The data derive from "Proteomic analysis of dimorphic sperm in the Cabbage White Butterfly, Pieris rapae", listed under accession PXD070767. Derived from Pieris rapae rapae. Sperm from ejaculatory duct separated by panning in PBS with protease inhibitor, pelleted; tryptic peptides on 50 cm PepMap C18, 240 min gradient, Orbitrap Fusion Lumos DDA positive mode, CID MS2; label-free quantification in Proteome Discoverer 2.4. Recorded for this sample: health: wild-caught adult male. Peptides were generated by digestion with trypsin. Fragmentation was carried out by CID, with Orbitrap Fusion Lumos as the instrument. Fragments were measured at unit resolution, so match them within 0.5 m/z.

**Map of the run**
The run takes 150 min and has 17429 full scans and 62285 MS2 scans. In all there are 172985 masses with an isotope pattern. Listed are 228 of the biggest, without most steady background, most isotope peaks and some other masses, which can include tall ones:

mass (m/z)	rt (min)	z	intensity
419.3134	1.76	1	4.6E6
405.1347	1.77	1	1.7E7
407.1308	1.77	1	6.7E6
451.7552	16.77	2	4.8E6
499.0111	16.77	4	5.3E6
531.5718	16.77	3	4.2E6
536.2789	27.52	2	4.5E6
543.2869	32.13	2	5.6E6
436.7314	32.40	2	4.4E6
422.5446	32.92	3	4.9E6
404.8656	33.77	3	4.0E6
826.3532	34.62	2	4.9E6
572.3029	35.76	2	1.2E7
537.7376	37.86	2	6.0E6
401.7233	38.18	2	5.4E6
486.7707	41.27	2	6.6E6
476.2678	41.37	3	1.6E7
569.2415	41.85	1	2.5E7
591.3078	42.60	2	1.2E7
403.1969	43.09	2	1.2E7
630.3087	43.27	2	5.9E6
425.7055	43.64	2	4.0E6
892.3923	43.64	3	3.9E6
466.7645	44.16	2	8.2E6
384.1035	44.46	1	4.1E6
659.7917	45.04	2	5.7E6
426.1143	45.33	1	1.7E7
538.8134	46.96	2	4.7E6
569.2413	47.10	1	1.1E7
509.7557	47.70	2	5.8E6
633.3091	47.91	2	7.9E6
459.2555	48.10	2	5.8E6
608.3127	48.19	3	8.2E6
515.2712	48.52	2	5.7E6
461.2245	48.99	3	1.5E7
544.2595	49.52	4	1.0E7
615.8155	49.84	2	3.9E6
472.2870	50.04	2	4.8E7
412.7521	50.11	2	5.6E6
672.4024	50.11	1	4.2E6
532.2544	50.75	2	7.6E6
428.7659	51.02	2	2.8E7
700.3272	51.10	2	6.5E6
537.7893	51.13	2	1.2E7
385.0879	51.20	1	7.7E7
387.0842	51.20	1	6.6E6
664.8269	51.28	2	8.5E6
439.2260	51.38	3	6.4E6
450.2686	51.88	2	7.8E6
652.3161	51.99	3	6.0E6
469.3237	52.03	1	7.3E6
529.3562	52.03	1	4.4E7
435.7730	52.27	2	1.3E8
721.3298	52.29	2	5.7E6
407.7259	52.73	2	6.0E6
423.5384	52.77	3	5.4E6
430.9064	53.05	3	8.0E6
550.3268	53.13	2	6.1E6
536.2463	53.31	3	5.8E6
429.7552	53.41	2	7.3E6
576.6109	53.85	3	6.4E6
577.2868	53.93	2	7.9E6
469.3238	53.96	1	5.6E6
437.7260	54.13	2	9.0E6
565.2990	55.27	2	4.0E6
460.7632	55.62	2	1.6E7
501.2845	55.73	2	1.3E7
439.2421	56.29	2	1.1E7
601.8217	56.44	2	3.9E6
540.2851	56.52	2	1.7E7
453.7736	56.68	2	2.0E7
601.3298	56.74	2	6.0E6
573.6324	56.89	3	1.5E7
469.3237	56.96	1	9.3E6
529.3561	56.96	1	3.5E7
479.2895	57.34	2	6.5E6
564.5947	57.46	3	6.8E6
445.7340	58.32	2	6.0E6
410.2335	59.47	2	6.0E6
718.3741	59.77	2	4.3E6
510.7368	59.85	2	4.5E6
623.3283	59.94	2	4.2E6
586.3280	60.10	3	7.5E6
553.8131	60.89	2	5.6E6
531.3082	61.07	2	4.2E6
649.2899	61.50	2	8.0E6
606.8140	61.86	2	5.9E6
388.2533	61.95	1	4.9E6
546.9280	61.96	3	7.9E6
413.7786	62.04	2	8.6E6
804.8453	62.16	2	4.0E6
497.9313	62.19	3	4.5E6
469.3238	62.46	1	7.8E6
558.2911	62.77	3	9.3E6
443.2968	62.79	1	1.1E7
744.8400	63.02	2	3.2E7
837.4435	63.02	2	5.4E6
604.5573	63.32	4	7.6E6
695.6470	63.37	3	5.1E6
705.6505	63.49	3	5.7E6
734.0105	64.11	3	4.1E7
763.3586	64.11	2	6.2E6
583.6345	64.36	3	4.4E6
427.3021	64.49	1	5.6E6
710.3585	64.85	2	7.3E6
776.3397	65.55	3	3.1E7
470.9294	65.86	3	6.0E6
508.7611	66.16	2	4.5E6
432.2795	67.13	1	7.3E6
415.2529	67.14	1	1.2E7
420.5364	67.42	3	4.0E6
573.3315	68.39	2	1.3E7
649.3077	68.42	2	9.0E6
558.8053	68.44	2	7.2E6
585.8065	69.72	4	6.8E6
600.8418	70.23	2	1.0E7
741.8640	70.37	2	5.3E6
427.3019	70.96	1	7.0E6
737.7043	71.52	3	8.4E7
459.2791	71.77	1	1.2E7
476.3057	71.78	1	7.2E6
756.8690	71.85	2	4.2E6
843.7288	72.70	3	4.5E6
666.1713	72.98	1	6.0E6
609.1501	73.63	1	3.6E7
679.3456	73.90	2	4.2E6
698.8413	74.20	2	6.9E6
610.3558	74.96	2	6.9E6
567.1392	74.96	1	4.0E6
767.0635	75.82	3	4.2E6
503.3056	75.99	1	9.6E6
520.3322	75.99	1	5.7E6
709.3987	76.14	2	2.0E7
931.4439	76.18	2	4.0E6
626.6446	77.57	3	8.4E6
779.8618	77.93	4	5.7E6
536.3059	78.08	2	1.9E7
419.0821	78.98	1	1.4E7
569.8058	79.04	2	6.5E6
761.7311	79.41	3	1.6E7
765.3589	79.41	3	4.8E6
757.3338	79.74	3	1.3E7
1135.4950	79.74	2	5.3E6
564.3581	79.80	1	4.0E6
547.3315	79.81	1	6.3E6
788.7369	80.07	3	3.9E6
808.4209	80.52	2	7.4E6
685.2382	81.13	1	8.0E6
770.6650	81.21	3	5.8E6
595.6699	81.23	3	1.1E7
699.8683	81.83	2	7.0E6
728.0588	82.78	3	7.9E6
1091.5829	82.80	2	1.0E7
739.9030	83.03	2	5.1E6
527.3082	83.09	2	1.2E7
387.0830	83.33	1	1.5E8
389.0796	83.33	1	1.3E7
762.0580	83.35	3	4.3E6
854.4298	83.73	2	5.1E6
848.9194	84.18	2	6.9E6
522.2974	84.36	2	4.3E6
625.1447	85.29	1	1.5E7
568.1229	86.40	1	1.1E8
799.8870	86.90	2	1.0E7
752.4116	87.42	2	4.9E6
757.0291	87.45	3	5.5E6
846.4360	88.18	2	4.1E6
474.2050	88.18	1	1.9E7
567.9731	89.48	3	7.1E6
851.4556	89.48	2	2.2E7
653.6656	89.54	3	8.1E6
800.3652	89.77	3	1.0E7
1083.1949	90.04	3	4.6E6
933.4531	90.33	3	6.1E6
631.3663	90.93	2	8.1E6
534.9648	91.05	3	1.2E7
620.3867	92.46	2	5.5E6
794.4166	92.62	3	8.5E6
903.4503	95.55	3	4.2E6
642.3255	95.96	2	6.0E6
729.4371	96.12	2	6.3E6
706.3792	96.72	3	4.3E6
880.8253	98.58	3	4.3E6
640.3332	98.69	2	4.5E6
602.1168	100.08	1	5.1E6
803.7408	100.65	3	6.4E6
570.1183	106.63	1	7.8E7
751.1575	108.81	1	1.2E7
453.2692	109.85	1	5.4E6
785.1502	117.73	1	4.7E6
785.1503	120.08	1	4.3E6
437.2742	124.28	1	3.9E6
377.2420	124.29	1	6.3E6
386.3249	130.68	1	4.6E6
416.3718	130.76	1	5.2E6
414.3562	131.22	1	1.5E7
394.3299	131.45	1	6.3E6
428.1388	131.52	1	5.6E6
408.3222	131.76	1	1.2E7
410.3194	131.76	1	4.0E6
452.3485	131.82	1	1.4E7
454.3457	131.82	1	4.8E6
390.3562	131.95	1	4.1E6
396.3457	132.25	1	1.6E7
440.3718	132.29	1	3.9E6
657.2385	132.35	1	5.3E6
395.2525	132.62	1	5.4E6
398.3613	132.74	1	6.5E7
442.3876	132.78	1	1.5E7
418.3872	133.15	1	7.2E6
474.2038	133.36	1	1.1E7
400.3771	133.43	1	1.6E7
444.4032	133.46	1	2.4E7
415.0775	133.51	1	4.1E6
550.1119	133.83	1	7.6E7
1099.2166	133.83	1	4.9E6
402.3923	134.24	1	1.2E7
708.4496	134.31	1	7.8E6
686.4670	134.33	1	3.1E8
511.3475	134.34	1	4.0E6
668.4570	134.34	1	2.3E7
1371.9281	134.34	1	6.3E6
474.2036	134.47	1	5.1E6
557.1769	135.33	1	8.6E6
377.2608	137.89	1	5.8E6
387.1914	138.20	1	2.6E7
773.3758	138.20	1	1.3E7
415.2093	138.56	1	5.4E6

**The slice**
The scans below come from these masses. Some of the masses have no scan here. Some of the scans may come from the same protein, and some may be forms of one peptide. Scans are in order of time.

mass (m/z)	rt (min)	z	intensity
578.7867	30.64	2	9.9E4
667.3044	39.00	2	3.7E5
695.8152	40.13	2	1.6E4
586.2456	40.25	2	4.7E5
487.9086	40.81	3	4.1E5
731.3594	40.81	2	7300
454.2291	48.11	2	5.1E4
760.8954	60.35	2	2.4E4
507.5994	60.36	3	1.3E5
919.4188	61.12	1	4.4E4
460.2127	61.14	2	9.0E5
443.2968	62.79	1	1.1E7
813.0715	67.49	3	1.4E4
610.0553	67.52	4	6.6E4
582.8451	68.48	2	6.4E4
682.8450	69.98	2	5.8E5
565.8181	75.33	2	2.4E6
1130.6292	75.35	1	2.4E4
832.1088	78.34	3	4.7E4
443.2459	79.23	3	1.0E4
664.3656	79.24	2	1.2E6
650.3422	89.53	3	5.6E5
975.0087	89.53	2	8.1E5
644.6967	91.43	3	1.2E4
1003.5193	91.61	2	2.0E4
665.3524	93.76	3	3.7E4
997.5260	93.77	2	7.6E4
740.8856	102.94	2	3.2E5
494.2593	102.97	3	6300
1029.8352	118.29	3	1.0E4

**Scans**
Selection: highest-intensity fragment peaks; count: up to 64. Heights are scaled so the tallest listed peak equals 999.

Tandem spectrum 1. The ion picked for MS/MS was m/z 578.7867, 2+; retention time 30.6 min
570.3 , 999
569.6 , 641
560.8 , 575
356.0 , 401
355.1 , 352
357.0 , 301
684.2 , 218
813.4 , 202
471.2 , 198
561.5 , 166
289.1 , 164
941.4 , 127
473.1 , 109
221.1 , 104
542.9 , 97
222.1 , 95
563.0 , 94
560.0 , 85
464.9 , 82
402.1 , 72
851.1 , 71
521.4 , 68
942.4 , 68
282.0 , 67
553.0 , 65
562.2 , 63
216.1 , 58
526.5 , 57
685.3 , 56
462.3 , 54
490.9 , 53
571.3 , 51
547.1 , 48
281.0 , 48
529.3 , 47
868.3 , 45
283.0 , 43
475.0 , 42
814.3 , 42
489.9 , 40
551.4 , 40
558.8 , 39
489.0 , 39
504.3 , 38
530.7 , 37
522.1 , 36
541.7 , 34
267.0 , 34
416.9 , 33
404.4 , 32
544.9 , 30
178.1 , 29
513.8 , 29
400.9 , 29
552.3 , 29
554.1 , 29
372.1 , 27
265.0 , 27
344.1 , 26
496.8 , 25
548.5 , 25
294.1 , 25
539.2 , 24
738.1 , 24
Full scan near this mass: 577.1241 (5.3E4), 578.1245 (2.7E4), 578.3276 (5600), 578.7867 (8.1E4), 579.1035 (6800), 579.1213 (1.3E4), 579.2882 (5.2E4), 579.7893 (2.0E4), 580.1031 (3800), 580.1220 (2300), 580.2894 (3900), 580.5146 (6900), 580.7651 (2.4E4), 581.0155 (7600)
Candidate: NTQENPAINR
ID confidence: high
Protein: a variant or close relative of Metalloendopeptidase (PMACD_LOCUS3424, A0A821P9W8, Pieris macdunnoughi)
Assignments:
216.1: b(2)
289.1: y(2)
344.1: b(3)
402.1: y(3)
471.2: y(8)^2
473.1: b(4) or y(4)
569.6: precursor-18^2
570.3: y(5)
571.3: y(5) 13C
684.2: b(6) or y(6)
738.1: b(7)-17
813.4: y(7)
814.3: y(7) 13C
868.3: b(8)
941.4: y(8)
942.4: y(8) 13C

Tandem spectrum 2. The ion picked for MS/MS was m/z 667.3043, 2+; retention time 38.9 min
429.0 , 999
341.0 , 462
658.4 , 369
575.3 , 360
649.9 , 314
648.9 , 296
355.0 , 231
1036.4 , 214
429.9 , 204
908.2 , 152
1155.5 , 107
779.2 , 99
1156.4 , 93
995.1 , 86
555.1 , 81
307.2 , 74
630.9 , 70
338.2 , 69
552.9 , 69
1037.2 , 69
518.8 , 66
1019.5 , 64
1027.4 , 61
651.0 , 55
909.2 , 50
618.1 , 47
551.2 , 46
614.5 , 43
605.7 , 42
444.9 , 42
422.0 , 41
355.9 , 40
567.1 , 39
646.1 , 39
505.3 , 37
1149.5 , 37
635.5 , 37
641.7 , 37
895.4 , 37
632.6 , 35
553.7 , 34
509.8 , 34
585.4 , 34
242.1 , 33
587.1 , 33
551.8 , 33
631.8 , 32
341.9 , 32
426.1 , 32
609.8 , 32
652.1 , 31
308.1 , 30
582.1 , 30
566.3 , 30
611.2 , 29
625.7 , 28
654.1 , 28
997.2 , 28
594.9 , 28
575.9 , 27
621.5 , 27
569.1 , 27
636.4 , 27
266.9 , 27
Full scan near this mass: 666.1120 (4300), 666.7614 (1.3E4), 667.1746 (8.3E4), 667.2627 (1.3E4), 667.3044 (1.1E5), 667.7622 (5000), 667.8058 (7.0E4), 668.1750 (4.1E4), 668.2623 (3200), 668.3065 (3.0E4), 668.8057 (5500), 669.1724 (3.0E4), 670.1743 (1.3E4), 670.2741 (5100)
Candidate: LAIQENNEDKC(cam)
ID confidence: high
Protein: Uncharacterized protein (PMACD_LOCUS8473, A0A821T6X0, Pieris macdunnoughi)
Assignments:
307.2: y(2)
422.0: y(3)
426.1: b(4)
551.2: y(4)
555.1: b(5)
575.3: y(9)^2
658.4: precursor-18^2
779.2: y(6)
895.4: b(8)-17
908.2: y(7)
909.2: y(7) 13C
1027.4: b(9)
1036.4: y(8)
1037.2: y(8) 13C
1149.5: y(9)
1155.5: b(10)
1156.4: b(10) 13C

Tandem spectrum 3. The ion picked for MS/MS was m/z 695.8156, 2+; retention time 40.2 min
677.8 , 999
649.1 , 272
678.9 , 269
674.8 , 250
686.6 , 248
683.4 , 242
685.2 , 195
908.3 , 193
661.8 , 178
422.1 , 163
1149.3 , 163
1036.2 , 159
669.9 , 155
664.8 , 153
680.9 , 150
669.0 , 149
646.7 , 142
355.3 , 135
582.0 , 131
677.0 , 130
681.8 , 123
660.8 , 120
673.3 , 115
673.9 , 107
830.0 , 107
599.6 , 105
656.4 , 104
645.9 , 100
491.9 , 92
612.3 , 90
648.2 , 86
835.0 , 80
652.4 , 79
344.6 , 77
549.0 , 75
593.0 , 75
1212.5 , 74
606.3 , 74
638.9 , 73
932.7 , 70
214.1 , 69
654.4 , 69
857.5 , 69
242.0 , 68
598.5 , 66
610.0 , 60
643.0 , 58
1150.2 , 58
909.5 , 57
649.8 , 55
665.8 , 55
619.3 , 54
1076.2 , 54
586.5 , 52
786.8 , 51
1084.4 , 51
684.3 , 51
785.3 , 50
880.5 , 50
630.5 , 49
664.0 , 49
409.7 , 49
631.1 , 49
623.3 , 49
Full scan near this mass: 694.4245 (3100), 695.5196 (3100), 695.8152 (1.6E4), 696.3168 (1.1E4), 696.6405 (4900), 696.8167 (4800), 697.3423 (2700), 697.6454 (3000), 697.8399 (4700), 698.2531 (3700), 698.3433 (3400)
Compared with scan 2, the neutral mass is about 57.02 Da heavier. Recurring here: that scan's y(3), y(7), y(8) and y(9). Shifted by that mass: that scan's b(5) to 612.3, b(9) to 1084.4, b(10) to 1212.5.
Candidate: (cam)-LAIQENNEDKC(cam)
ID confidence: medium
Protein: Uncharacterized protein (PMACD_LOCUS8473, A0A821T6X0, Pieris macdunnoughi), if the peptide is right
Assignments:
214.1: a(2)
242.0: b(2)
355.3: b(3)
422.1: y(3)
612.3: b(5)
648.2: y(5)-17
686.6: precursor-18^2
908.3: y(7)
909.5: y(7) 13C
1036.2: y(8)
1084.4: b(9)
1149.3: y(9)
1150.2: y(9) 13C
1212.5: b(10)

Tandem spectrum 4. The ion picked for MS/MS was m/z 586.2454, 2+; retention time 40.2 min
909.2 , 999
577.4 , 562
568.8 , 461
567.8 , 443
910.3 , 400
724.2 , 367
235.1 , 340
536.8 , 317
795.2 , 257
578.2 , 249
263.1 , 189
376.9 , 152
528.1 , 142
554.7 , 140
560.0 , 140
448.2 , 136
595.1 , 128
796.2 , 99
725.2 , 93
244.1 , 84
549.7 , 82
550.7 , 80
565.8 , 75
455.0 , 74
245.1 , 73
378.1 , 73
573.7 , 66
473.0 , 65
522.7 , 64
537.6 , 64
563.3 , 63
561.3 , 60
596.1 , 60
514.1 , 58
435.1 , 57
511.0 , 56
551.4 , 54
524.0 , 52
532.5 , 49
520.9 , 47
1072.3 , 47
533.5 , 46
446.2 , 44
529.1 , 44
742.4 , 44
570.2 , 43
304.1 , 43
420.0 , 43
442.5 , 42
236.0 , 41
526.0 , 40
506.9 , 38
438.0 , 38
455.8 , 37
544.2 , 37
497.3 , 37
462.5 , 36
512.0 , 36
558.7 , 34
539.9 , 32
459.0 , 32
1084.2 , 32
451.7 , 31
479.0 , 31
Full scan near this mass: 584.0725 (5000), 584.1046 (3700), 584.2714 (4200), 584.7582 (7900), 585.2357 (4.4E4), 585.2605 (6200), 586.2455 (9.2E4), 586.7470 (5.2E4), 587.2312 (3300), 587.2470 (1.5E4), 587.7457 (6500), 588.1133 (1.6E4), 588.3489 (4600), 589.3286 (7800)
Candidate: VYNAEC(cam)MER
ID confidence: high
Protein: Metalloendopeptidase (PMACD_LOCUS3424, A0A821P9W8, Pieris macdunnoughi)
Assignments:
235.1: a(2)
263.1: b(2)
304.1: y(2)
376.9: b(3)
435.1: y(3)
448.2: b(4)
455.0: y(7)^2
536.8: y(8)^2
577.4: precursor-18^2
595.1: y(4)
596.1: y(4) 13C
724.2: y(5)
725.2: y(5) 13C
795.2: y(6)
796.2: y(6) 13C
909.2: y(7)
910.3: y(7) 13C
1072.3: y(8)

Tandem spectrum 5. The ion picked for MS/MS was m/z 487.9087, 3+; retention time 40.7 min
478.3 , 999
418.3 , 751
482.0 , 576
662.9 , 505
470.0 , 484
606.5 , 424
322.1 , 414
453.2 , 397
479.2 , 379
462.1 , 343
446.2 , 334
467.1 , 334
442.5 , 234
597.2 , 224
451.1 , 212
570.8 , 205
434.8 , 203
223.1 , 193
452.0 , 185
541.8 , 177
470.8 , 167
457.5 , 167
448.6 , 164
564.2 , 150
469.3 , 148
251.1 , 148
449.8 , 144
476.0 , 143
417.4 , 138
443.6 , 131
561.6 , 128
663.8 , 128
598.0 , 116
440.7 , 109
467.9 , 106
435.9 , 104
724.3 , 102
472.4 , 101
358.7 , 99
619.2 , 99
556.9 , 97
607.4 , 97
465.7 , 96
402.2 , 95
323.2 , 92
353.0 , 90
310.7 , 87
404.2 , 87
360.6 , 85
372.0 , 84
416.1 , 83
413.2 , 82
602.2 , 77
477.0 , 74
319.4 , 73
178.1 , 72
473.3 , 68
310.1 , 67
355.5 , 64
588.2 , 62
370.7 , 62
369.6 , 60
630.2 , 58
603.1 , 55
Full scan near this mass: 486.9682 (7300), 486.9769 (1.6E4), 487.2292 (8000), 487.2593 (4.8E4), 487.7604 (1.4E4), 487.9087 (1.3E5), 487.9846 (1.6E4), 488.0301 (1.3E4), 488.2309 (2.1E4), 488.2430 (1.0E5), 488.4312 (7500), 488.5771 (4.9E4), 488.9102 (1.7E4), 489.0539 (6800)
Candidate: HIEKETC(cam)IEFR
ID confidence: high
Protein: Metalloendopeptidase (PMACD_LOCUS3424, A0A821P9W8, Pieris macdunnoughi)
Assignments:
223.1: a(2)
251.1: b(2)
310.1: b(5)-18^2
319.4: b(5)^2
322.1: y(2)
369.6: b(6)^2
413.2: y(6)^2
451.1: y(3)
482.0: precursor-18^3
541.8: y(8)^2
564.2: y(4)
570.8: b(9)^2
606.5: y(9)^2
662.9: y(10)^2
724.3: y(5)

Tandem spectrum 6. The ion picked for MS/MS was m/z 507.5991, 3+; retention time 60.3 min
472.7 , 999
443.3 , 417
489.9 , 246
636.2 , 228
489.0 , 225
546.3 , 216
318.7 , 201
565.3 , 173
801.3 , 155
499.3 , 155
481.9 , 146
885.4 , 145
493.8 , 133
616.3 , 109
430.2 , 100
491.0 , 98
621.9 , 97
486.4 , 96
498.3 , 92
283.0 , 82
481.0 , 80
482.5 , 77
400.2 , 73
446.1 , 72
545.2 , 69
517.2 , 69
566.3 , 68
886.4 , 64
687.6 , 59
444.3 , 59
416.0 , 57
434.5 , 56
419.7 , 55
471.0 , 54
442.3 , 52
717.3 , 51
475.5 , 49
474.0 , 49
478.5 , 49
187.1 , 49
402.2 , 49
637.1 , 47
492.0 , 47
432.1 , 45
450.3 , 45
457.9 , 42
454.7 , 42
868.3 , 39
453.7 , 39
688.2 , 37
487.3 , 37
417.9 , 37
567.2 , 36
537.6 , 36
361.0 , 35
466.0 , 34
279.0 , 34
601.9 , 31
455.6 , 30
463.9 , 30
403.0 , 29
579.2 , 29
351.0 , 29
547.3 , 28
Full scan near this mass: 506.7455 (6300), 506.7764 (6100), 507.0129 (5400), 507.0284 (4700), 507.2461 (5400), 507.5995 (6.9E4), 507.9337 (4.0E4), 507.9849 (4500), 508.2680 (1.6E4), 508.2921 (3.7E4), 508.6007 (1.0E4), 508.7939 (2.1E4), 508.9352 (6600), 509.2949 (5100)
Candidate: RFNFAPASLSGPEK
ID confidence: high
Protein: Metalloendopeptidase (PMACD_LOCUS3424, A0A821P9W8, Pieris macdunnoughi)
Assignments:
283.0: b(4)^2
318.7: b(5)^2
400.2: b(3)-18
430.2: y(4)
443.3: y(9)^2
446.1: b(8)^2
493.8: b(9)-18^2
499.3: y(5)-18
517.2: y(5)
546.3: b(10)^2
565.3: b(4)
566.3: b(4) 13C
636.2: b(5)
637.1: b(5) 13C
717.3: y(7)
885.4: y(9)
886.4: y(9) 13C

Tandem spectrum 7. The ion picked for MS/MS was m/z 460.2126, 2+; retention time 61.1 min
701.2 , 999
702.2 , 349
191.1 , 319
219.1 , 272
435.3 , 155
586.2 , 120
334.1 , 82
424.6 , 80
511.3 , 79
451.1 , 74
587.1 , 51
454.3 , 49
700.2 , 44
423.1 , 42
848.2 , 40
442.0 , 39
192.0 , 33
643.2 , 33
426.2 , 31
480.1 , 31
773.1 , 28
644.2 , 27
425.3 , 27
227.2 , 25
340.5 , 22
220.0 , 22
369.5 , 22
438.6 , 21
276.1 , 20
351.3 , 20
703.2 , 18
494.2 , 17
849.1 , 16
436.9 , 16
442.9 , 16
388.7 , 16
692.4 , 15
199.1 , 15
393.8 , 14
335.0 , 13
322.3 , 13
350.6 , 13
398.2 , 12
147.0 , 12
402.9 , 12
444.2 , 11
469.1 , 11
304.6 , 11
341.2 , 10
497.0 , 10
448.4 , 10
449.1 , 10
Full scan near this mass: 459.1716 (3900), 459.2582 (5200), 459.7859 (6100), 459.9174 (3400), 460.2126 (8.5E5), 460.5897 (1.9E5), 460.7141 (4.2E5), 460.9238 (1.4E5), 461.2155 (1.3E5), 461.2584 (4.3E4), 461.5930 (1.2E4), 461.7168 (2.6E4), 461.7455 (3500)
Candidate: AFDYFEK
ID confidence: high
Protein: Metalloendopeptidase (PMACD_LOCUS3424, A0A821P9W8, Pieris macdunnoughi)
Assignments:
191.1: a(2)
219.1: b(2)
276.1: y(2)
334.1: b(3)
423.1: y(3)
424.6: y(6)^2
451.1: precursor-18^2
480.1: b(4)-17
586.2: y(4)
587.1: y(4) 13C
644.2: b(5)
701.2: y(5)
702.2: y(5) 13C
773.1: b(6)
848.2: y(6)
849.1: y(6) 13C

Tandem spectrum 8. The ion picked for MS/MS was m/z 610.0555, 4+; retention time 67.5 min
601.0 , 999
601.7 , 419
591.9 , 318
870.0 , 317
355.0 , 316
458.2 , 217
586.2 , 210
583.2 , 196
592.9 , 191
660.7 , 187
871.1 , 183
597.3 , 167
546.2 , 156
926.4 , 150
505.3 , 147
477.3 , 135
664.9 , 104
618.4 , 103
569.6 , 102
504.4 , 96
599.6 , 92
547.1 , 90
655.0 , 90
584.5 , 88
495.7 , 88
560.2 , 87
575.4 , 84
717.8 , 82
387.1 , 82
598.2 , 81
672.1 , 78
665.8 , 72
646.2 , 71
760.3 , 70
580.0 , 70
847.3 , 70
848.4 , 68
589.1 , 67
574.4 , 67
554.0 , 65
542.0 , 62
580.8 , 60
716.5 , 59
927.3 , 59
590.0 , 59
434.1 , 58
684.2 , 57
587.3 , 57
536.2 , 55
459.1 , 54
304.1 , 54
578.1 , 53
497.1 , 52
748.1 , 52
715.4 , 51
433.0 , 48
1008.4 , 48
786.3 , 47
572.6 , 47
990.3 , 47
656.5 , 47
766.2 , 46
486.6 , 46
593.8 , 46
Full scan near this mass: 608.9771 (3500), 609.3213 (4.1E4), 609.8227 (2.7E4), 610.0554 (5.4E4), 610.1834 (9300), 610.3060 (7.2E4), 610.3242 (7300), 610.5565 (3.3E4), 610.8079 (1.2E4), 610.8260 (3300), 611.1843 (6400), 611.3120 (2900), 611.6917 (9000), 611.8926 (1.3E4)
Candidate: IRDDMEFTTEEKENIQAVIR
ID confidence: high
Protein: a variant or close relative of Metalloendopeptidase (PMACD_LOCUS3424, A0A821P9W8, Pieris macdunnoughi)
Assignments:
387.1: y(3)
458.2: y(4)
459.1: y(4) 13C
560.2: y(14)^3
586.2: y(5)
587.3: y(5) 13C
664.9: y(11)^2
715.4: y(12)^2
760.3: b(6)
766.2: y(13)^2
870.0: b(14)^2
926.4: b(15)^2
1008.4: b(8)

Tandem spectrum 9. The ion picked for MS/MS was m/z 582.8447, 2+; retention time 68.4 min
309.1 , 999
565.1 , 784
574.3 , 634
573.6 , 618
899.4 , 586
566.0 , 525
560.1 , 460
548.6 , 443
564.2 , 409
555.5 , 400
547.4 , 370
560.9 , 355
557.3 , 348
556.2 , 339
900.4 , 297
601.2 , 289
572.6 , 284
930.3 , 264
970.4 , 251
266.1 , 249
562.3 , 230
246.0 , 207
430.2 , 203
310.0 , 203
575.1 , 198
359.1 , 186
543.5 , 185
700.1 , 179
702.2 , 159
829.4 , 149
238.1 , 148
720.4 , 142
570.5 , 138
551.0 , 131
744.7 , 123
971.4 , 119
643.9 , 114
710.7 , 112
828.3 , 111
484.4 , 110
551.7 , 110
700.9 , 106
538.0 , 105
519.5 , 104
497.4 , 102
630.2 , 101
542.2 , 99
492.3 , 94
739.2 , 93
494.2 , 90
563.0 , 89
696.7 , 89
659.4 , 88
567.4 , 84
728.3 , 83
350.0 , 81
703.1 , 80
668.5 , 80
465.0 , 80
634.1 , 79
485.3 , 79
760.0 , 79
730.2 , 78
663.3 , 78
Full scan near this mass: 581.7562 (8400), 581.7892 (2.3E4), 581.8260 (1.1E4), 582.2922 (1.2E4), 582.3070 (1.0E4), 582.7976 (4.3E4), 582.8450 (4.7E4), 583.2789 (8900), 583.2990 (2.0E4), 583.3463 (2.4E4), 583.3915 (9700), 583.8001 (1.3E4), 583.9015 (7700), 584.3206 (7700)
Candidate: unassigned

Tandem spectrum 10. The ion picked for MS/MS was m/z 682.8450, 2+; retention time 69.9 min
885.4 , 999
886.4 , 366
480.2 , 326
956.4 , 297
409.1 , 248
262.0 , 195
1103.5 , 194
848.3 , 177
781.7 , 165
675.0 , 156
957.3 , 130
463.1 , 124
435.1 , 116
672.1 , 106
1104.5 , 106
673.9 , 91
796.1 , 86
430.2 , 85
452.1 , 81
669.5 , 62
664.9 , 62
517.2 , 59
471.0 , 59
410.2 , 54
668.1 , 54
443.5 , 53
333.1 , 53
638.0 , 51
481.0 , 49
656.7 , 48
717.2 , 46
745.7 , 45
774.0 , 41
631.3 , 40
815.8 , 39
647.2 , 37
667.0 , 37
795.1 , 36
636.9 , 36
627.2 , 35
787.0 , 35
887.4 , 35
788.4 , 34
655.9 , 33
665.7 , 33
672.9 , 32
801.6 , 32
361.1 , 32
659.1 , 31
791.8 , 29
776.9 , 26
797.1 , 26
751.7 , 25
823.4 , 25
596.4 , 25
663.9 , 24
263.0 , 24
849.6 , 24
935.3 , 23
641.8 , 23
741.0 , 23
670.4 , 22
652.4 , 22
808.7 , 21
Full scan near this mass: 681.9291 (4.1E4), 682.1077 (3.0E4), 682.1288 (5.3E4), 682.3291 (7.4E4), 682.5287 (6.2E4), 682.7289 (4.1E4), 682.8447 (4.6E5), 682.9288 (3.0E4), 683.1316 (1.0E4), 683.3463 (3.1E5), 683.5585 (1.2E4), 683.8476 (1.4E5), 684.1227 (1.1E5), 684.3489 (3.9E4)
Compared with scan 6, this peptide measures about 156.10 Da lighter. Recurring here: that scan's y(4), y(5) and y(9). Shifted by that mass: scan 6's b(4) to 409.1 (b(3) here), b(5) to 480.2 (b(4) here).
Candidate: FNFAPASLSGPEK
ID confidence: high
Protein: Metalloendopeptidase (PMACD_LOCUS3424, A0A821P9W8, Pieris macdunnoughi)
Assignments:
262.0: b(2)
409.1: b(3)
410.2: b(3) 13C
430.2: y(4)
452.1: a(4)
463.1: b(4)-17
480.2: b(4)
481.0: b(4) 13C
517.2: y(5)
673.9: precursor-18^2
788.4: y(8)
848.3: b(8)
885.4: y(9)
886.4: y(9) 13C
935.3: b(9)
956.4: y(10)
957.3: y(10) 13C
1103.5: y(11)
1104.5: y(11) 13C

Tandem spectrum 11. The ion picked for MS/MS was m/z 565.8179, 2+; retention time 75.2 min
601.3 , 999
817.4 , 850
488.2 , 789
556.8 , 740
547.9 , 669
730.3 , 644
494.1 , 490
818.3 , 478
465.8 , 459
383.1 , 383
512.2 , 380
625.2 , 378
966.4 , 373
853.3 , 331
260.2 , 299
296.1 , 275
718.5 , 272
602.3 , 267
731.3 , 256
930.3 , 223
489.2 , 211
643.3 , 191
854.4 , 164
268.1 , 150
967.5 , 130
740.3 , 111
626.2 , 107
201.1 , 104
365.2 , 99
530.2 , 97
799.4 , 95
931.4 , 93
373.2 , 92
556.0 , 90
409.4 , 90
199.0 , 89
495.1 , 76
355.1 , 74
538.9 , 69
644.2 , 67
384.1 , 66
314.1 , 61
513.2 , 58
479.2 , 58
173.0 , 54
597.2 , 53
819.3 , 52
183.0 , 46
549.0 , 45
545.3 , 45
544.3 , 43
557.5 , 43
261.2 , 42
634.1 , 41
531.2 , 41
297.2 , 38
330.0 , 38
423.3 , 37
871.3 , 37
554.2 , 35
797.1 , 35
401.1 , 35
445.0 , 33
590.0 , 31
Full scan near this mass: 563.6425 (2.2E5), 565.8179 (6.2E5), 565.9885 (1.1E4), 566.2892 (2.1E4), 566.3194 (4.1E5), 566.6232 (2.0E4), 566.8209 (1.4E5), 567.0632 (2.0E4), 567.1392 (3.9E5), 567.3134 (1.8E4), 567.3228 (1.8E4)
Candidate: EALSEIDILK
ID confidence: high
Protein: Metalloendopeptidase (PMACD_LOCUS3424, A0A821P9W8, Pieris macdunnoughi)
Assignments:
173.0: a(2)
183.0: b(2)-18
201.1: b(2)
260.2: y(2)
296.1: b(3)-18
314.1: b(3)
355.1: y(3)-18
373.2: y(3)
383.1: b(4)-18
401.1: b(4)
409.4: y(7)^2
465.8: y(8)^2
488.2: y(4)
489.2: y(4) 13C
512.2: b(5)-18
530.2: b(5)
531.2: b(5) 13C
556.8: precursor-18^2
601.3: y(5)
602.3: y(5) 13C
643.3: b(6)
644.2: b(6) 13C
730.3: y(6)
731.3: y(6) 13C
740.3: b(7)-18
799.4: y(7)-18
817.4: y(7)
818.3: y(7) 13C
853.3: b(8)-18
854.4: b(8)-18 13C
871.3: b(8)
930.3: y(8)
931.4: y(8) 13C

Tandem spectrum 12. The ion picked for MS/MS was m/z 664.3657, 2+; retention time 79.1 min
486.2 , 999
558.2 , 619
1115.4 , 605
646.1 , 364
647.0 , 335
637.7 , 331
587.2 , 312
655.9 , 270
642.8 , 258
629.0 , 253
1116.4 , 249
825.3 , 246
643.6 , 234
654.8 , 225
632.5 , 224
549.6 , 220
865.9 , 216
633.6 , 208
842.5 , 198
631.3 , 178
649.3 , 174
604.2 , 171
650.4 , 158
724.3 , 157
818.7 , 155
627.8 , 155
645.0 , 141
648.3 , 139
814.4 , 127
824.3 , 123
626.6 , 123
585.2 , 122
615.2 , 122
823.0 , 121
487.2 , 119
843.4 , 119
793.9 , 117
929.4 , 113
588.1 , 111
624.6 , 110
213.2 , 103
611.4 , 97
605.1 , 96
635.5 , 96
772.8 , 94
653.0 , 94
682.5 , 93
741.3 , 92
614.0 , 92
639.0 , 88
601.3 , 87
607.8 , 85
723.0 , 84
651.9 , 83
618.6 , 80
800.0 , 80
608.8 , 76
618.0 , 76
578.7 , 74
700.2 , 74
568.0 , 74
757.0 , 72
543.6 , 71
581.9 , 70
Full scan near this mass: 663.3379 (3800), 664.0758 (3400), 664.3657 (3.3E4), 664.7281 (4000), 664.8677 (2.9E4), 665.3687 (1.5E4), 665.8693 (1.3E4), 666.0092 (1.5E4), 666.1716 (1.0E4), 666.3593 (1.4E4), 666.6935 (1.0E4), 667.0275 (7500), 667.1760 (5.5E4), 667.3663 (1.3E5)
Candidate: IVWDNLTPEIK
ID confidence: high
Protein: Metalloendopeptidase (PMACD_LOCUS3424, A0A821P9W8, Pieris macdunnoughi)
Assignments:
213.2: b(2)
486.2: y(4)
487.2: y(4) 13C
558.2: y(9)^2
587.2: y(5)
588.1: y(5) 13C
607.8: y(10)^2
700.2: y(6)
724.3: b(6)-17
741.3: b(6)
814.4: y(7)
824.3: b(7)-18
825.3: b(7)-17
842.5: b(7)
843.4: b(7) 13C
929.4: y(8)
1115.4: y(9)
1116.4: y(9) 13C

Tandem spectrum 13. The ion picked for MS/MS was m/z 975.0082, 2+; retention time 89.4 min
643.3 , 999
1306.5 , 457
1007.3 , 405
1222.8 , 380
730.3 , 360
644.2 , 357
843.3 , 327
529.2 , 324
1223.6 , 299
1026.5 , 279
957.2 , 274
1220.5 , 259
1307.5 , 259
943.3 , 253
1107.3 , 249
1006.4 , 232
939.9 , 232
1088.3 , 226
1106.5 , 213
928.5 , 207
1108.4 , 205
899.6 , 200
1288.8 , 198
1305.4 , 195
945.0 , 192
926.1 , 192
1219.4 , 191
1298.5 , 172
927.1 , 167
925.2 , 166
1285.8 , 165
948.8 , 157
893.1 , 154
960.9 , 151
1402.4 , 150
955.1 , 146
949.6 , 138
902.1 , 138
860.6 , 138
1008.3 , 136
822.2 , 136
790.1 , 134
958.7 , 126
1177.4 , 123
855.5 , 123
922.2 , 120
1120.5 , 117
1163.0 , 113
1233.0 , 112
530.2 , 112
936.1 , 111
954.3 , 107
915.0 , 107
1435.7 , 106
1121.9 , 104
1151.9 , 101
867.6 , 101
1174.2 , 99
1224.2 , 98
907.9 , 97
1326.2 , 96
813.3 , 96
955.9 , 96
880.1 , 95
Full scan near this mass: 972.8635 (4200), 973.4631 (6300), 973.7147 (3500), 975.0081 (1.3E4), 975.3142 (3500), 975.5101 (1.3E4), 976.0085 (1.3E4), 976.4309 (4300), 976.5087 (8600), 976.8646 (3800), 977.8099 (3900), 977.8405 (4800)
Candidate: SLQSVEWLYISNPSGIR
ID confidence: fairly high
Protein: Metalloendopeptidase (PMACD_LOCUS3424, A0A821P9W8, Pieris macdunnoughi)
Assignments:
529.2: y(5)
530.2: y(5) 13C
643.3: y(6)
730.3: y(7)
813.3: b(7)-17
843.3: y(8)
943.3: b(8)
1006.4: y(9)
1106.5: b(9)
1306.5: b(11)
1307.5: b(11) 13C

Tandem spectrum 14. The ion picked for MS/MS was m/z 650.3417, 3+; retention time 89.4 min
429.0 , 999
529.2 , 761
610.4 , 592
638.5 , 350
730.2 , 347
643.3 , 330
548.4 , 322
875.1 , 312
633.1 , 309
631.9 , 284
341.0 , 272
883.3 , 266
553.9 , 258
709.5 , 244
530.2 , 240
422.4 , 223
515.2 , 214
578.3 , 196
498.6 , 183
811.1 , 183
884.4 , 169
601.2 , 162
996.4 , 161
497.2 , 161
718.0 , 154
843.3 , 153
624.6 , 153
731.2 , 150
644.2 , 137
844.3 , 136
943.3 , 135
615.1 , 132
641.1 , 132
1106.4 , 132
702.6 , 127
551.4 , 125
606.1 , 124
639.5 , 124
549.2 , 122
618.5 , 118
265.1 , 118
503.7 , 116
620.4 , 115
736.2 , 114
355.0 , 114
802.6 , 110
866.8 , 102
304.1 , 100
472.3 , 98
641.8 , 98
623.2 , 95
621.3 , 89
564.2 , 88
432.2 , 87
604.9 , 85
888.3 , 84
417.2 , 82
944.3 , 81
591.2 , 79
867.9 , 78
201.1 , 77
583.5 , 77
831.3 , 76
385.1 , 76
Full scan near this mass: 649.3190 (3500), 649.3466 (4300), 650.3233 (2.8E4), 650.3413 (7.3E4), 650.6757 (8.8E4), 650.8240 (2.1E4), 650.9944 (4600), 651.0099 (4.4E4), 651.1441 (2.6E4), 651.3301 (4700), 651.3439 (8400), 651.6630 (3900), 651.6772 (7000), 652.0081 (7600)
The same neutral mass as scan 13, in a different charge state and at about the same time. Shared peaks include scan 13's b(8), b(9), y(5), y(6), y(7) and y(8).
Candidate: SLQSVEWLYISNPSGIR
ID confidence: high
Protein: Metalloendopeptidase (PMACD_LOCUS3424, A0A821P9W8, Pieris macdunnoughi)
Assignments:
201.1: b(2)
265.1: y(5)^2
422.4: y(8)^2
432.2: y(4)
472.3: b(8)^2
497.2: b(5)-18
503.7: y(9)^2
515.2: b(5)
529.2: y(5)
530.2: y(5) 13C
553.9: b(9)^2
610.4: b(10)^2
643.3: y(6)
718.0: y(12)^2
730.2: y(7)
731.2: y(7) 13C
811.1: y(14)^2
831.3: b(15)^2
843.3: y(8)
875.1: y(15)^2
943.3: b(8)
944.3: b(8) 13C
1106.4: b(9)

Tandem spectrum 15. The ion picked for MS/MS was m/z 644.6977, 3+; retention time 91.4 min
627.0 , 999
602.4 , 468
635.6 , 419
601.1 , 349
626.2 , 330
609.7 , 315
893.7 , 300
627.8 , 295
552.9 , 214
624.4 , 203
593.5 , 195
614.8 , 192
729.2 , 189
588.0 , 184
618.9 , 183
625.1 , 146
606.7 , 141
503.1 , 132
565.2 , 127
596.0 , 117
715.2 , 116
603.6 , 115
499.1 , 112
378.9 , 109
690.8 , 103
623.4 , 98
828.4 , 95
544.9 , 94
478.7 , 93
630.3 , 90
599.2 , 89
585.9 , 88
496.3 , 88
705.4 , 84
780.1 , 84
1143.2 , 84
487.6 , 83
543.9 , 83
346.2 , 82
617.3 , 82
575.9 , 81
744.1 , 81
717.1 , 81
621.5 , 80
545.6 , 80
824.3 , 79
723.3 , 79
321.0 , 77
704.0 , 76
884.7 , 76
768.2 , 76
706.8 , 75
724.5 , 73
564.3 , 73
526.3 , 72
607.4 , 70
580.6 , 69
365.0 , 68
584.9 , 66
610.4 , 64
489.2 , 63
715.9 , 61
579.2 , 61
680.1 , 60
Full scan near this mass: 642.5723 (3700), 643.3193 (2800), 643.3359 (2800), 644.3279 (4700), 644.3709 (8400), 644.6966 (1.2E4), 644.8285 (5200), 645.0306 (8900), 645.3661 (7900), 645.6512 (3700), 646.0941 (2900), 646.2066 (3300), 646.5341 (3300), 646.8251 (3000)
Candidate: KFDVNTSAIQVLIEQVK
ID confidence: fairly high
Protein: Clathrin heavy chain (PIBRA_LOCUS10083, A0A9P0TLD6, Pieris brassicae)
Assignments:
478.7: y(8)^2
503.1: y(4)
526.3: y(9)-18^2
543.9: b(10)-18^2
552.9: b(10)^2
593.5: b(11)-18^2
602.4: b(11)^2
614.8: y(11)^2
705.4: b(6)
729.2: y(6)
780.1: b(14)^2
828.4: y(7)
884.7: b(16)-18^2
893.7: b(16)^2

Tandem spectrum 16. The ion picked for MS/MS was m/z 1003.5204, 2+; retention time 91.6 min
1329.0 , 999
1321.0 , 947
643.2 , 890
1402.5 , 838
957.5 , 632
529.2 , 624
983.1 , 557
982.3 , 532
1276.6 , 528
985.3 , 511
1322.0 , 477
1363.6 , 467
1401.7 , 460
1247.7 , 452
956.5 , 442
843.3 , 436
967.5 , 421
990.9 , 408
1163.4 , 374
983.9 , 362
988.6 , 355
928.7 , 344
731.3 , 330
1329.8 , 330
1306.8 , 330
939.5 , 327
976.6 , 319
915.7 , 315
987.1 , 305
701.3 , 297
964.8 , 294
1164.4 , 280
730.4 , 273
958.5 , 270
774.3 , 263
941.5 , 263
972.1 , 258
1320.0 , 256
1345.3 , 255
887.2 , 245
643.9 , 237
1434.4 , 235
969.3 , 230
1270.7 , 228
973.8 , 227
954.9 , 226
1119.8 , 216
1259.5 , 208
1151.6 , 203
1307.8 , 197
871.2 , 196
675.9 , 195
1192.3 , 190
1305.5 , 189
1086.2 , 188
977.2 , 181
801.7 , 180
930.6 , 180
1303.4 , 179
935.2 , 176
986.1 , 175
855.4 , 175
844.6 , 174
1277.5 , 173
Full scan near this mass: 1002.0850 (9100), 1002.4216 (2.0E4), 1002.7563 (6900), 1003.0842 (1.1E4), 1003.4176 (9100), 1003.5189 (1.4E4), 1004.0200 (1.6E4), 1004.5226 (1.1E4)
Candidate: (cam)-SLQSVEWLYISNPSGIR
ID confidence: low
Protein: Metalloendopeptidase (PMACD_LOCUS3424, A0A821P9W8, Pieris macdunnoughi), if the peptide is right
Assignments:
529.2: y(5)
643.2: y(6)
701.3: b(6)
730.4: y(7)
843.3: y(8)
887.2: b(7)
982.3: b(8)-18
1163.4: b(9)
1164.4: b(9) 13C
1259.5: b(10)-17
1276.6: b(10)
1277.5: b(10) 13C
1305.5: y(11)
1363.6: b(11)

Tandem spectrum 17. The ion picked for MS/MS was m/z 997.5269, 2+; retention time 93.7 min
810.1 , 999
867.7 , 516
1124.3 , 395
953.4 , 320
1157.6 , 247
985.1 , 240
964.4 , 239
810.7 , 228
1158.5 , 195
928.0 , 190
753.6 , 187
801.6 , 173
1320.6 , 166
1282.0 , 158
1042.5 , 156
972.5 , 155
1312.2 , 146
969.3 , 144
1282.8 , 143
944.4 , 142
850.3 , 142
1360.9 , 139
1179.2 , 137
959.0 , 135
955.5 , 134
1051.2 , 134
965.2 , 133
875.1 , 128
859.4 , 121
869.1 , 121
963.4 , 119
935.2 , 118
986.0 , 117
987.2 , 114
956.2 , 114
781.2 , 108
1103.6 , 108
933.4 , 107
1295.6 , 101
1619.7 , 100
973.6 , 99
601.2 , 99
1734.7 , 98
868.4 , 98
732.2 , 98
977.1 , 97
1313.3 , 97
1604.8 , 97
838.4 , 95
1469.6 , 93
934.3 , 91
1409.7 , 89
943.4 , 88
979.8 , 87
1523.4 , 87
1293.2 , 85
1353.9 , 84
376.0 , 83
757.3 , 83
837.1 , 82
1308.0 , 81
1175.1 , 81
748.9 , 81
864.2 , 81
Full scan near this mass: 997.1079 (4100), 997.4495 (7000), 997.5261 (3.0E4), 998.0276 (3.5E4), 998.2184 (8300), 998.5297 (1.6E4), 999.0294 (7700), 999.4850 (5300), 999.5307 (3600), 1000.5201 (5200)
Candidate: FIDPNSYDVQLTEVIIK
ID confidence: high
Protein: Metalloendopeptidase (PMACD_LOCUS3424, A0A821P9W8, Pieris macdunnoughi)
Assignments:
376.0: b(3)
601.2: y(5)
810.1: y(14)^2
837.1: b(7)
867.7: y(15)^2
935.2: b(8)-17
943.4: y(8)
1042.5: y(9)
1051.2: b(9)
1157.6: y(10)
1158.5: y(10) 13C
1320.6: y(11)
1604.8: b(14)-17
1734.7: b(15)

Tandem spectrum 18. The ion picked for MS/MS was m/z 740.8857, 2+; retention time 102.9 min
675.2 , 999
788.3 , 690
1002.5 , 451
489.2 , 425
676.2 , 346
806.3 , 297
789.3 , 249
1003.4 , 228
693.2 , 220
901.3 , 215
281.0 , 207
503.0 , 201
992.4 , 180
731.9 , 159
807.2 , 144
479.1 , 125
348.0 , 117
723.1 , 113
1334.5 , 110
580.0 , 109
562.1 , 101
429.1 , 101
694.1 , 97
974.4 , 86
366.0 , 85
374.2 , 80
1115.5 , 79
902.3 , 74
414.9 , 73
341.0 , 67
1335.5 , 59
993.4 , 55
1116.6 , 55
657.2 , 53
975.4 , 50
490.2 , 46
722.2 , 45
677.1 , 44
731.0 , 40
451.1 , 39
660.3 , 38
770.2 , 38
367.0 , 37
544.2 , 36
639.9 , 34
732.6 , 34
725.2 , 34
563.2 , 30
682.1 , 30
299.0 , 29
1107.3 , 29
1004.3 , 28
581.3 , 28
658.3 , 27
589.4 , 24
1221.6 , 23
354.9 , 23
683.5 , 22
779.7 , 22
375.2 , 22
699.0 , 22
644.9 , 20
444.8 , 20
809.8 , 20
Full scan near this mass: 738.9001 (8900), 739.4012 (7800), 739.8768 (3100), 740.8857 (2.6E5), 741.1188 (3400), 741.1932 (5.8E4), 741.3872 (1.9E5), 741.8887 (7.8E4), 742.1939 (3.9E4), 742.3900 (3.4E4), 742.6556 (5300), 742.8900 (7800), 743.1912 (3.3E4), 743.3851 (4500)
Candidate: DSYITILWDNIK
ID confidence: high
Protein: Metalloendopeptidase (PMACD_LOCUS3424, A0A821P9W8, Pieris macdunnoughi)
Assignments:
348.0: b(3)-18
366.0: b(3)
374.2: y(3)
375.2: y(3) 13C
479.1: b(4)
489.2: y(4)
490.2: y(4) 13C
562.1: b(5)-18
563.2: b(5)-18 13C
580.0: b(5)
657.2: y(5)-18
658.3: y(5)-18 13C
675.2: y(5)
676.2: y(5) 13C
693.2: b(6)
694.1: b(6) 13C
731.9: precursor-18^2
788.3: y(6)
789.3: y(6) 13C
806.3: b(7)
807.2: b(7) 13C
901.3: y(7)
902.3: y(7) 13C
974.4: b(8)-18
992.4: b(8)
993.4: b(8) 13C
1002.5: y(8)
1003.4: y(8) 13C
1107.3: b(9)
1115.5: y(9)
1116.6: y(9) 13C
1221.6: b(10)
1334.5: b(11)
1335.5: b(11) 13C

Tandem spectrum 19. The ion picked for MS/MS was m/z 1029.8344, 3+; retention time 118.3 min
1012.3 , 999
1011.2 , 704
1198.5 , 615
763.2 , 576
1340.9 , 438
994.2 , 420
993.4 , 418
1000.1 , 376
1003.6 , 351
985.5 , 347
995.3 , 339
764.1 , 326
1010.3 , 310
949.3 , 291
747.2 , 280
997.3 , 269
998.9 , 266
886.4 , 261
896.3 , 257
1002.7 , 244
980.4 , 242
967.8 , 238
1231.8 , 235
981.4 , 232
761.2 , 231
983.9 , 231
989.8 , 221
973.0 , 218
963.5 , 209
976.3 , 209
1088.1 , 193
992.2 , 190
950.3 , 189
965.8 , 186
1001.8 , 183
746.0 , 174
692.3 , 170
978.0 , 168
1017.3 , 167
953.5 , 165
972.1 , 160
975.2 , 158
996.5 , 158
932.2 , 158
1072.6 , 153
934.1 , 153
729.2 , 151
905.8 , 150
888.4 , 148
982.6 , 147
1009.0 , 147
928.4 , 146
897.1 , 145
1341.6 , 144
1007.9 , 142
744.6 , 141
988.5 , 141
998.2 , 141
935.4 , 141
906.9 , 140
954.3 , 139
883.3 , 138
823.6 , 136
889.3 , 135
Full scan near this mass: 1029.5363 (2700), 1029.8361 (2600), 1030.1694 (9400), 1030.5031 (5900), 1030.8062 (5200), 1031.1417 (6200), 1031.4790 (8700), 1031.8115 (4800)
Candidate: unassigned

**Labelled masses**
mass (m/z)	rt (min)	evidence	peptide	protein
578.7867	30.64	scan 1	NTQENPAINR	a variant or close relative of Metalloendopeptidase (A0A821P9W8)
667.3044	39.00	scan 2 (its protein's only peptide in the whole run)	LAIQENNEDKC(cam)	Uncharacterized protein (A0A821T6X0) (rests on one peptide)
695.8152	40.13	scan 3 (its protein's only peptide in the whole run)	(cam)-LAIQENNEDKC(cam) (uncertain)	Uncharacterized protein (A0A821T6X0), if the peptide is right (rests on one peptide)
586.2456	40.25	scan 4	VYNAEC(cam)MER	Metalloendopeptidase (A0A821P9W8)
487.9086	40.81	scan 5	HIEKETC(cam)IEFR	Metalloendopeptidase (A0A821P9W8)
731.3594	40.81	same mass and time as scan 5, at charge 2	HIEKETC(cam)IEFR	Metalloendopeptidase (A0A821P9W8)
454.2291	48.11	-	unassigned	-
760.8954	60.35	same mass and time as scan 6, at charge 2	RFNFAPASLSGPEK	Metalloendopeptidase (A0A821P9W8)
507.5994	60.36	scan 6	RFNFAPASLSGPEK	Metalloendopeptidase (A0A821P9W8)
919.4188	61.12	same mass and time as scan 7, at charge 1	AFDYFEK	Metalloendopeptidase (A0A821P9W8)
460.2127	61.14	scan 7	AFDYFEK	Metalloendopeptidase (A0A821P9W8)
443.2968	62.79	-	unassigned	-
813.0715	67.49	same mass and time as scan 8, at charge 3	IRDDMEFTTEEKENIQAVIR	a variant or close relative of Metalloendopeptidase (A0A821P9W8)
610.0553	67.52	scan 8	IRDDMEFTTEEKENIQAVIR	a variant or close relative of Metalloendopeptidase (A0A821P9W8)
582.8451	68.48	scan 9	unassigned	-
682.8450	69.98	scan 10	FNFAPASLSGPEK	Metalloendopeptidase (A0A821P9W8)
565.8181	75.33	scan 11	EALSEIDILK	Metalloendopeptidase (A0A821P9W8)
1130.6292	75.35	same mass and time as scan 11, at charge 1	EALSEIDILK	Metalloendopeptidase (A0A821P9W8)
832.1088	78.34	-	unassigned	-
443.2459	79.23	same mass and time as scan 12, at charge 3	IVWDNLTPEIK	Metalloendopeptidase (A0A821P9W8)
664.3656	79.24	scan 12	IVWDNLTPEIK	Metalloendopeptidase (A0A821P9W8)
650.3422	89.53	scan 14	SLQSVEWLYISNPSGIR	Metalloendopeptidase (A0A821P9W8)
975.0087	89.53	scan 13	SLQSVEWLYISNPSGIR	Metalloendopeptidase (A0A821P9W8)
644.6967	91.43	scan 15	KFDVNTSAIQVLIEQVK	Clathrin heavy chain (A0A9P0TLD6)
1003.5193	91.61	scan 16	(cam)-SLQSVEWLYISNPSGIR (only a guess)	Metalloendopeptidase (A0A821P9W8), if the peptide is right
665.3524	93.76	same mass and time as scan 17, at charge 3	FIDPNSYDVQLTEVIIK	Metalloendopeptidase (A0A821P9W8)
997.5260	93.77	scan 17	FIDPNSYDVQLTEVIIK	Metalloendopeptidase (A0A821P9W8)
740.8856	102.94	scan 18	DSYITILWDNIK	Metalloendopeptidase (A0A821P9W8)
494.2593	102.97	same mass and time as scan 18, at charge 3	DSYITILWDNIK	Metalloendopeptidase (A0A821P9W8)
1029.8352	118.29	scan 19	unassigned	-

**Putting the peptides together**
- Scans 1, 4, 5, 6, 7, 8, 10, 11, 12, 13, 14, 17 and 18: 12 peptides of Metalloendopeptidase (PMACD_LOCUS3424, A0A821P9W8, Pieris macdunnoughi) or of its close relatives. Scan 16 may belong here too.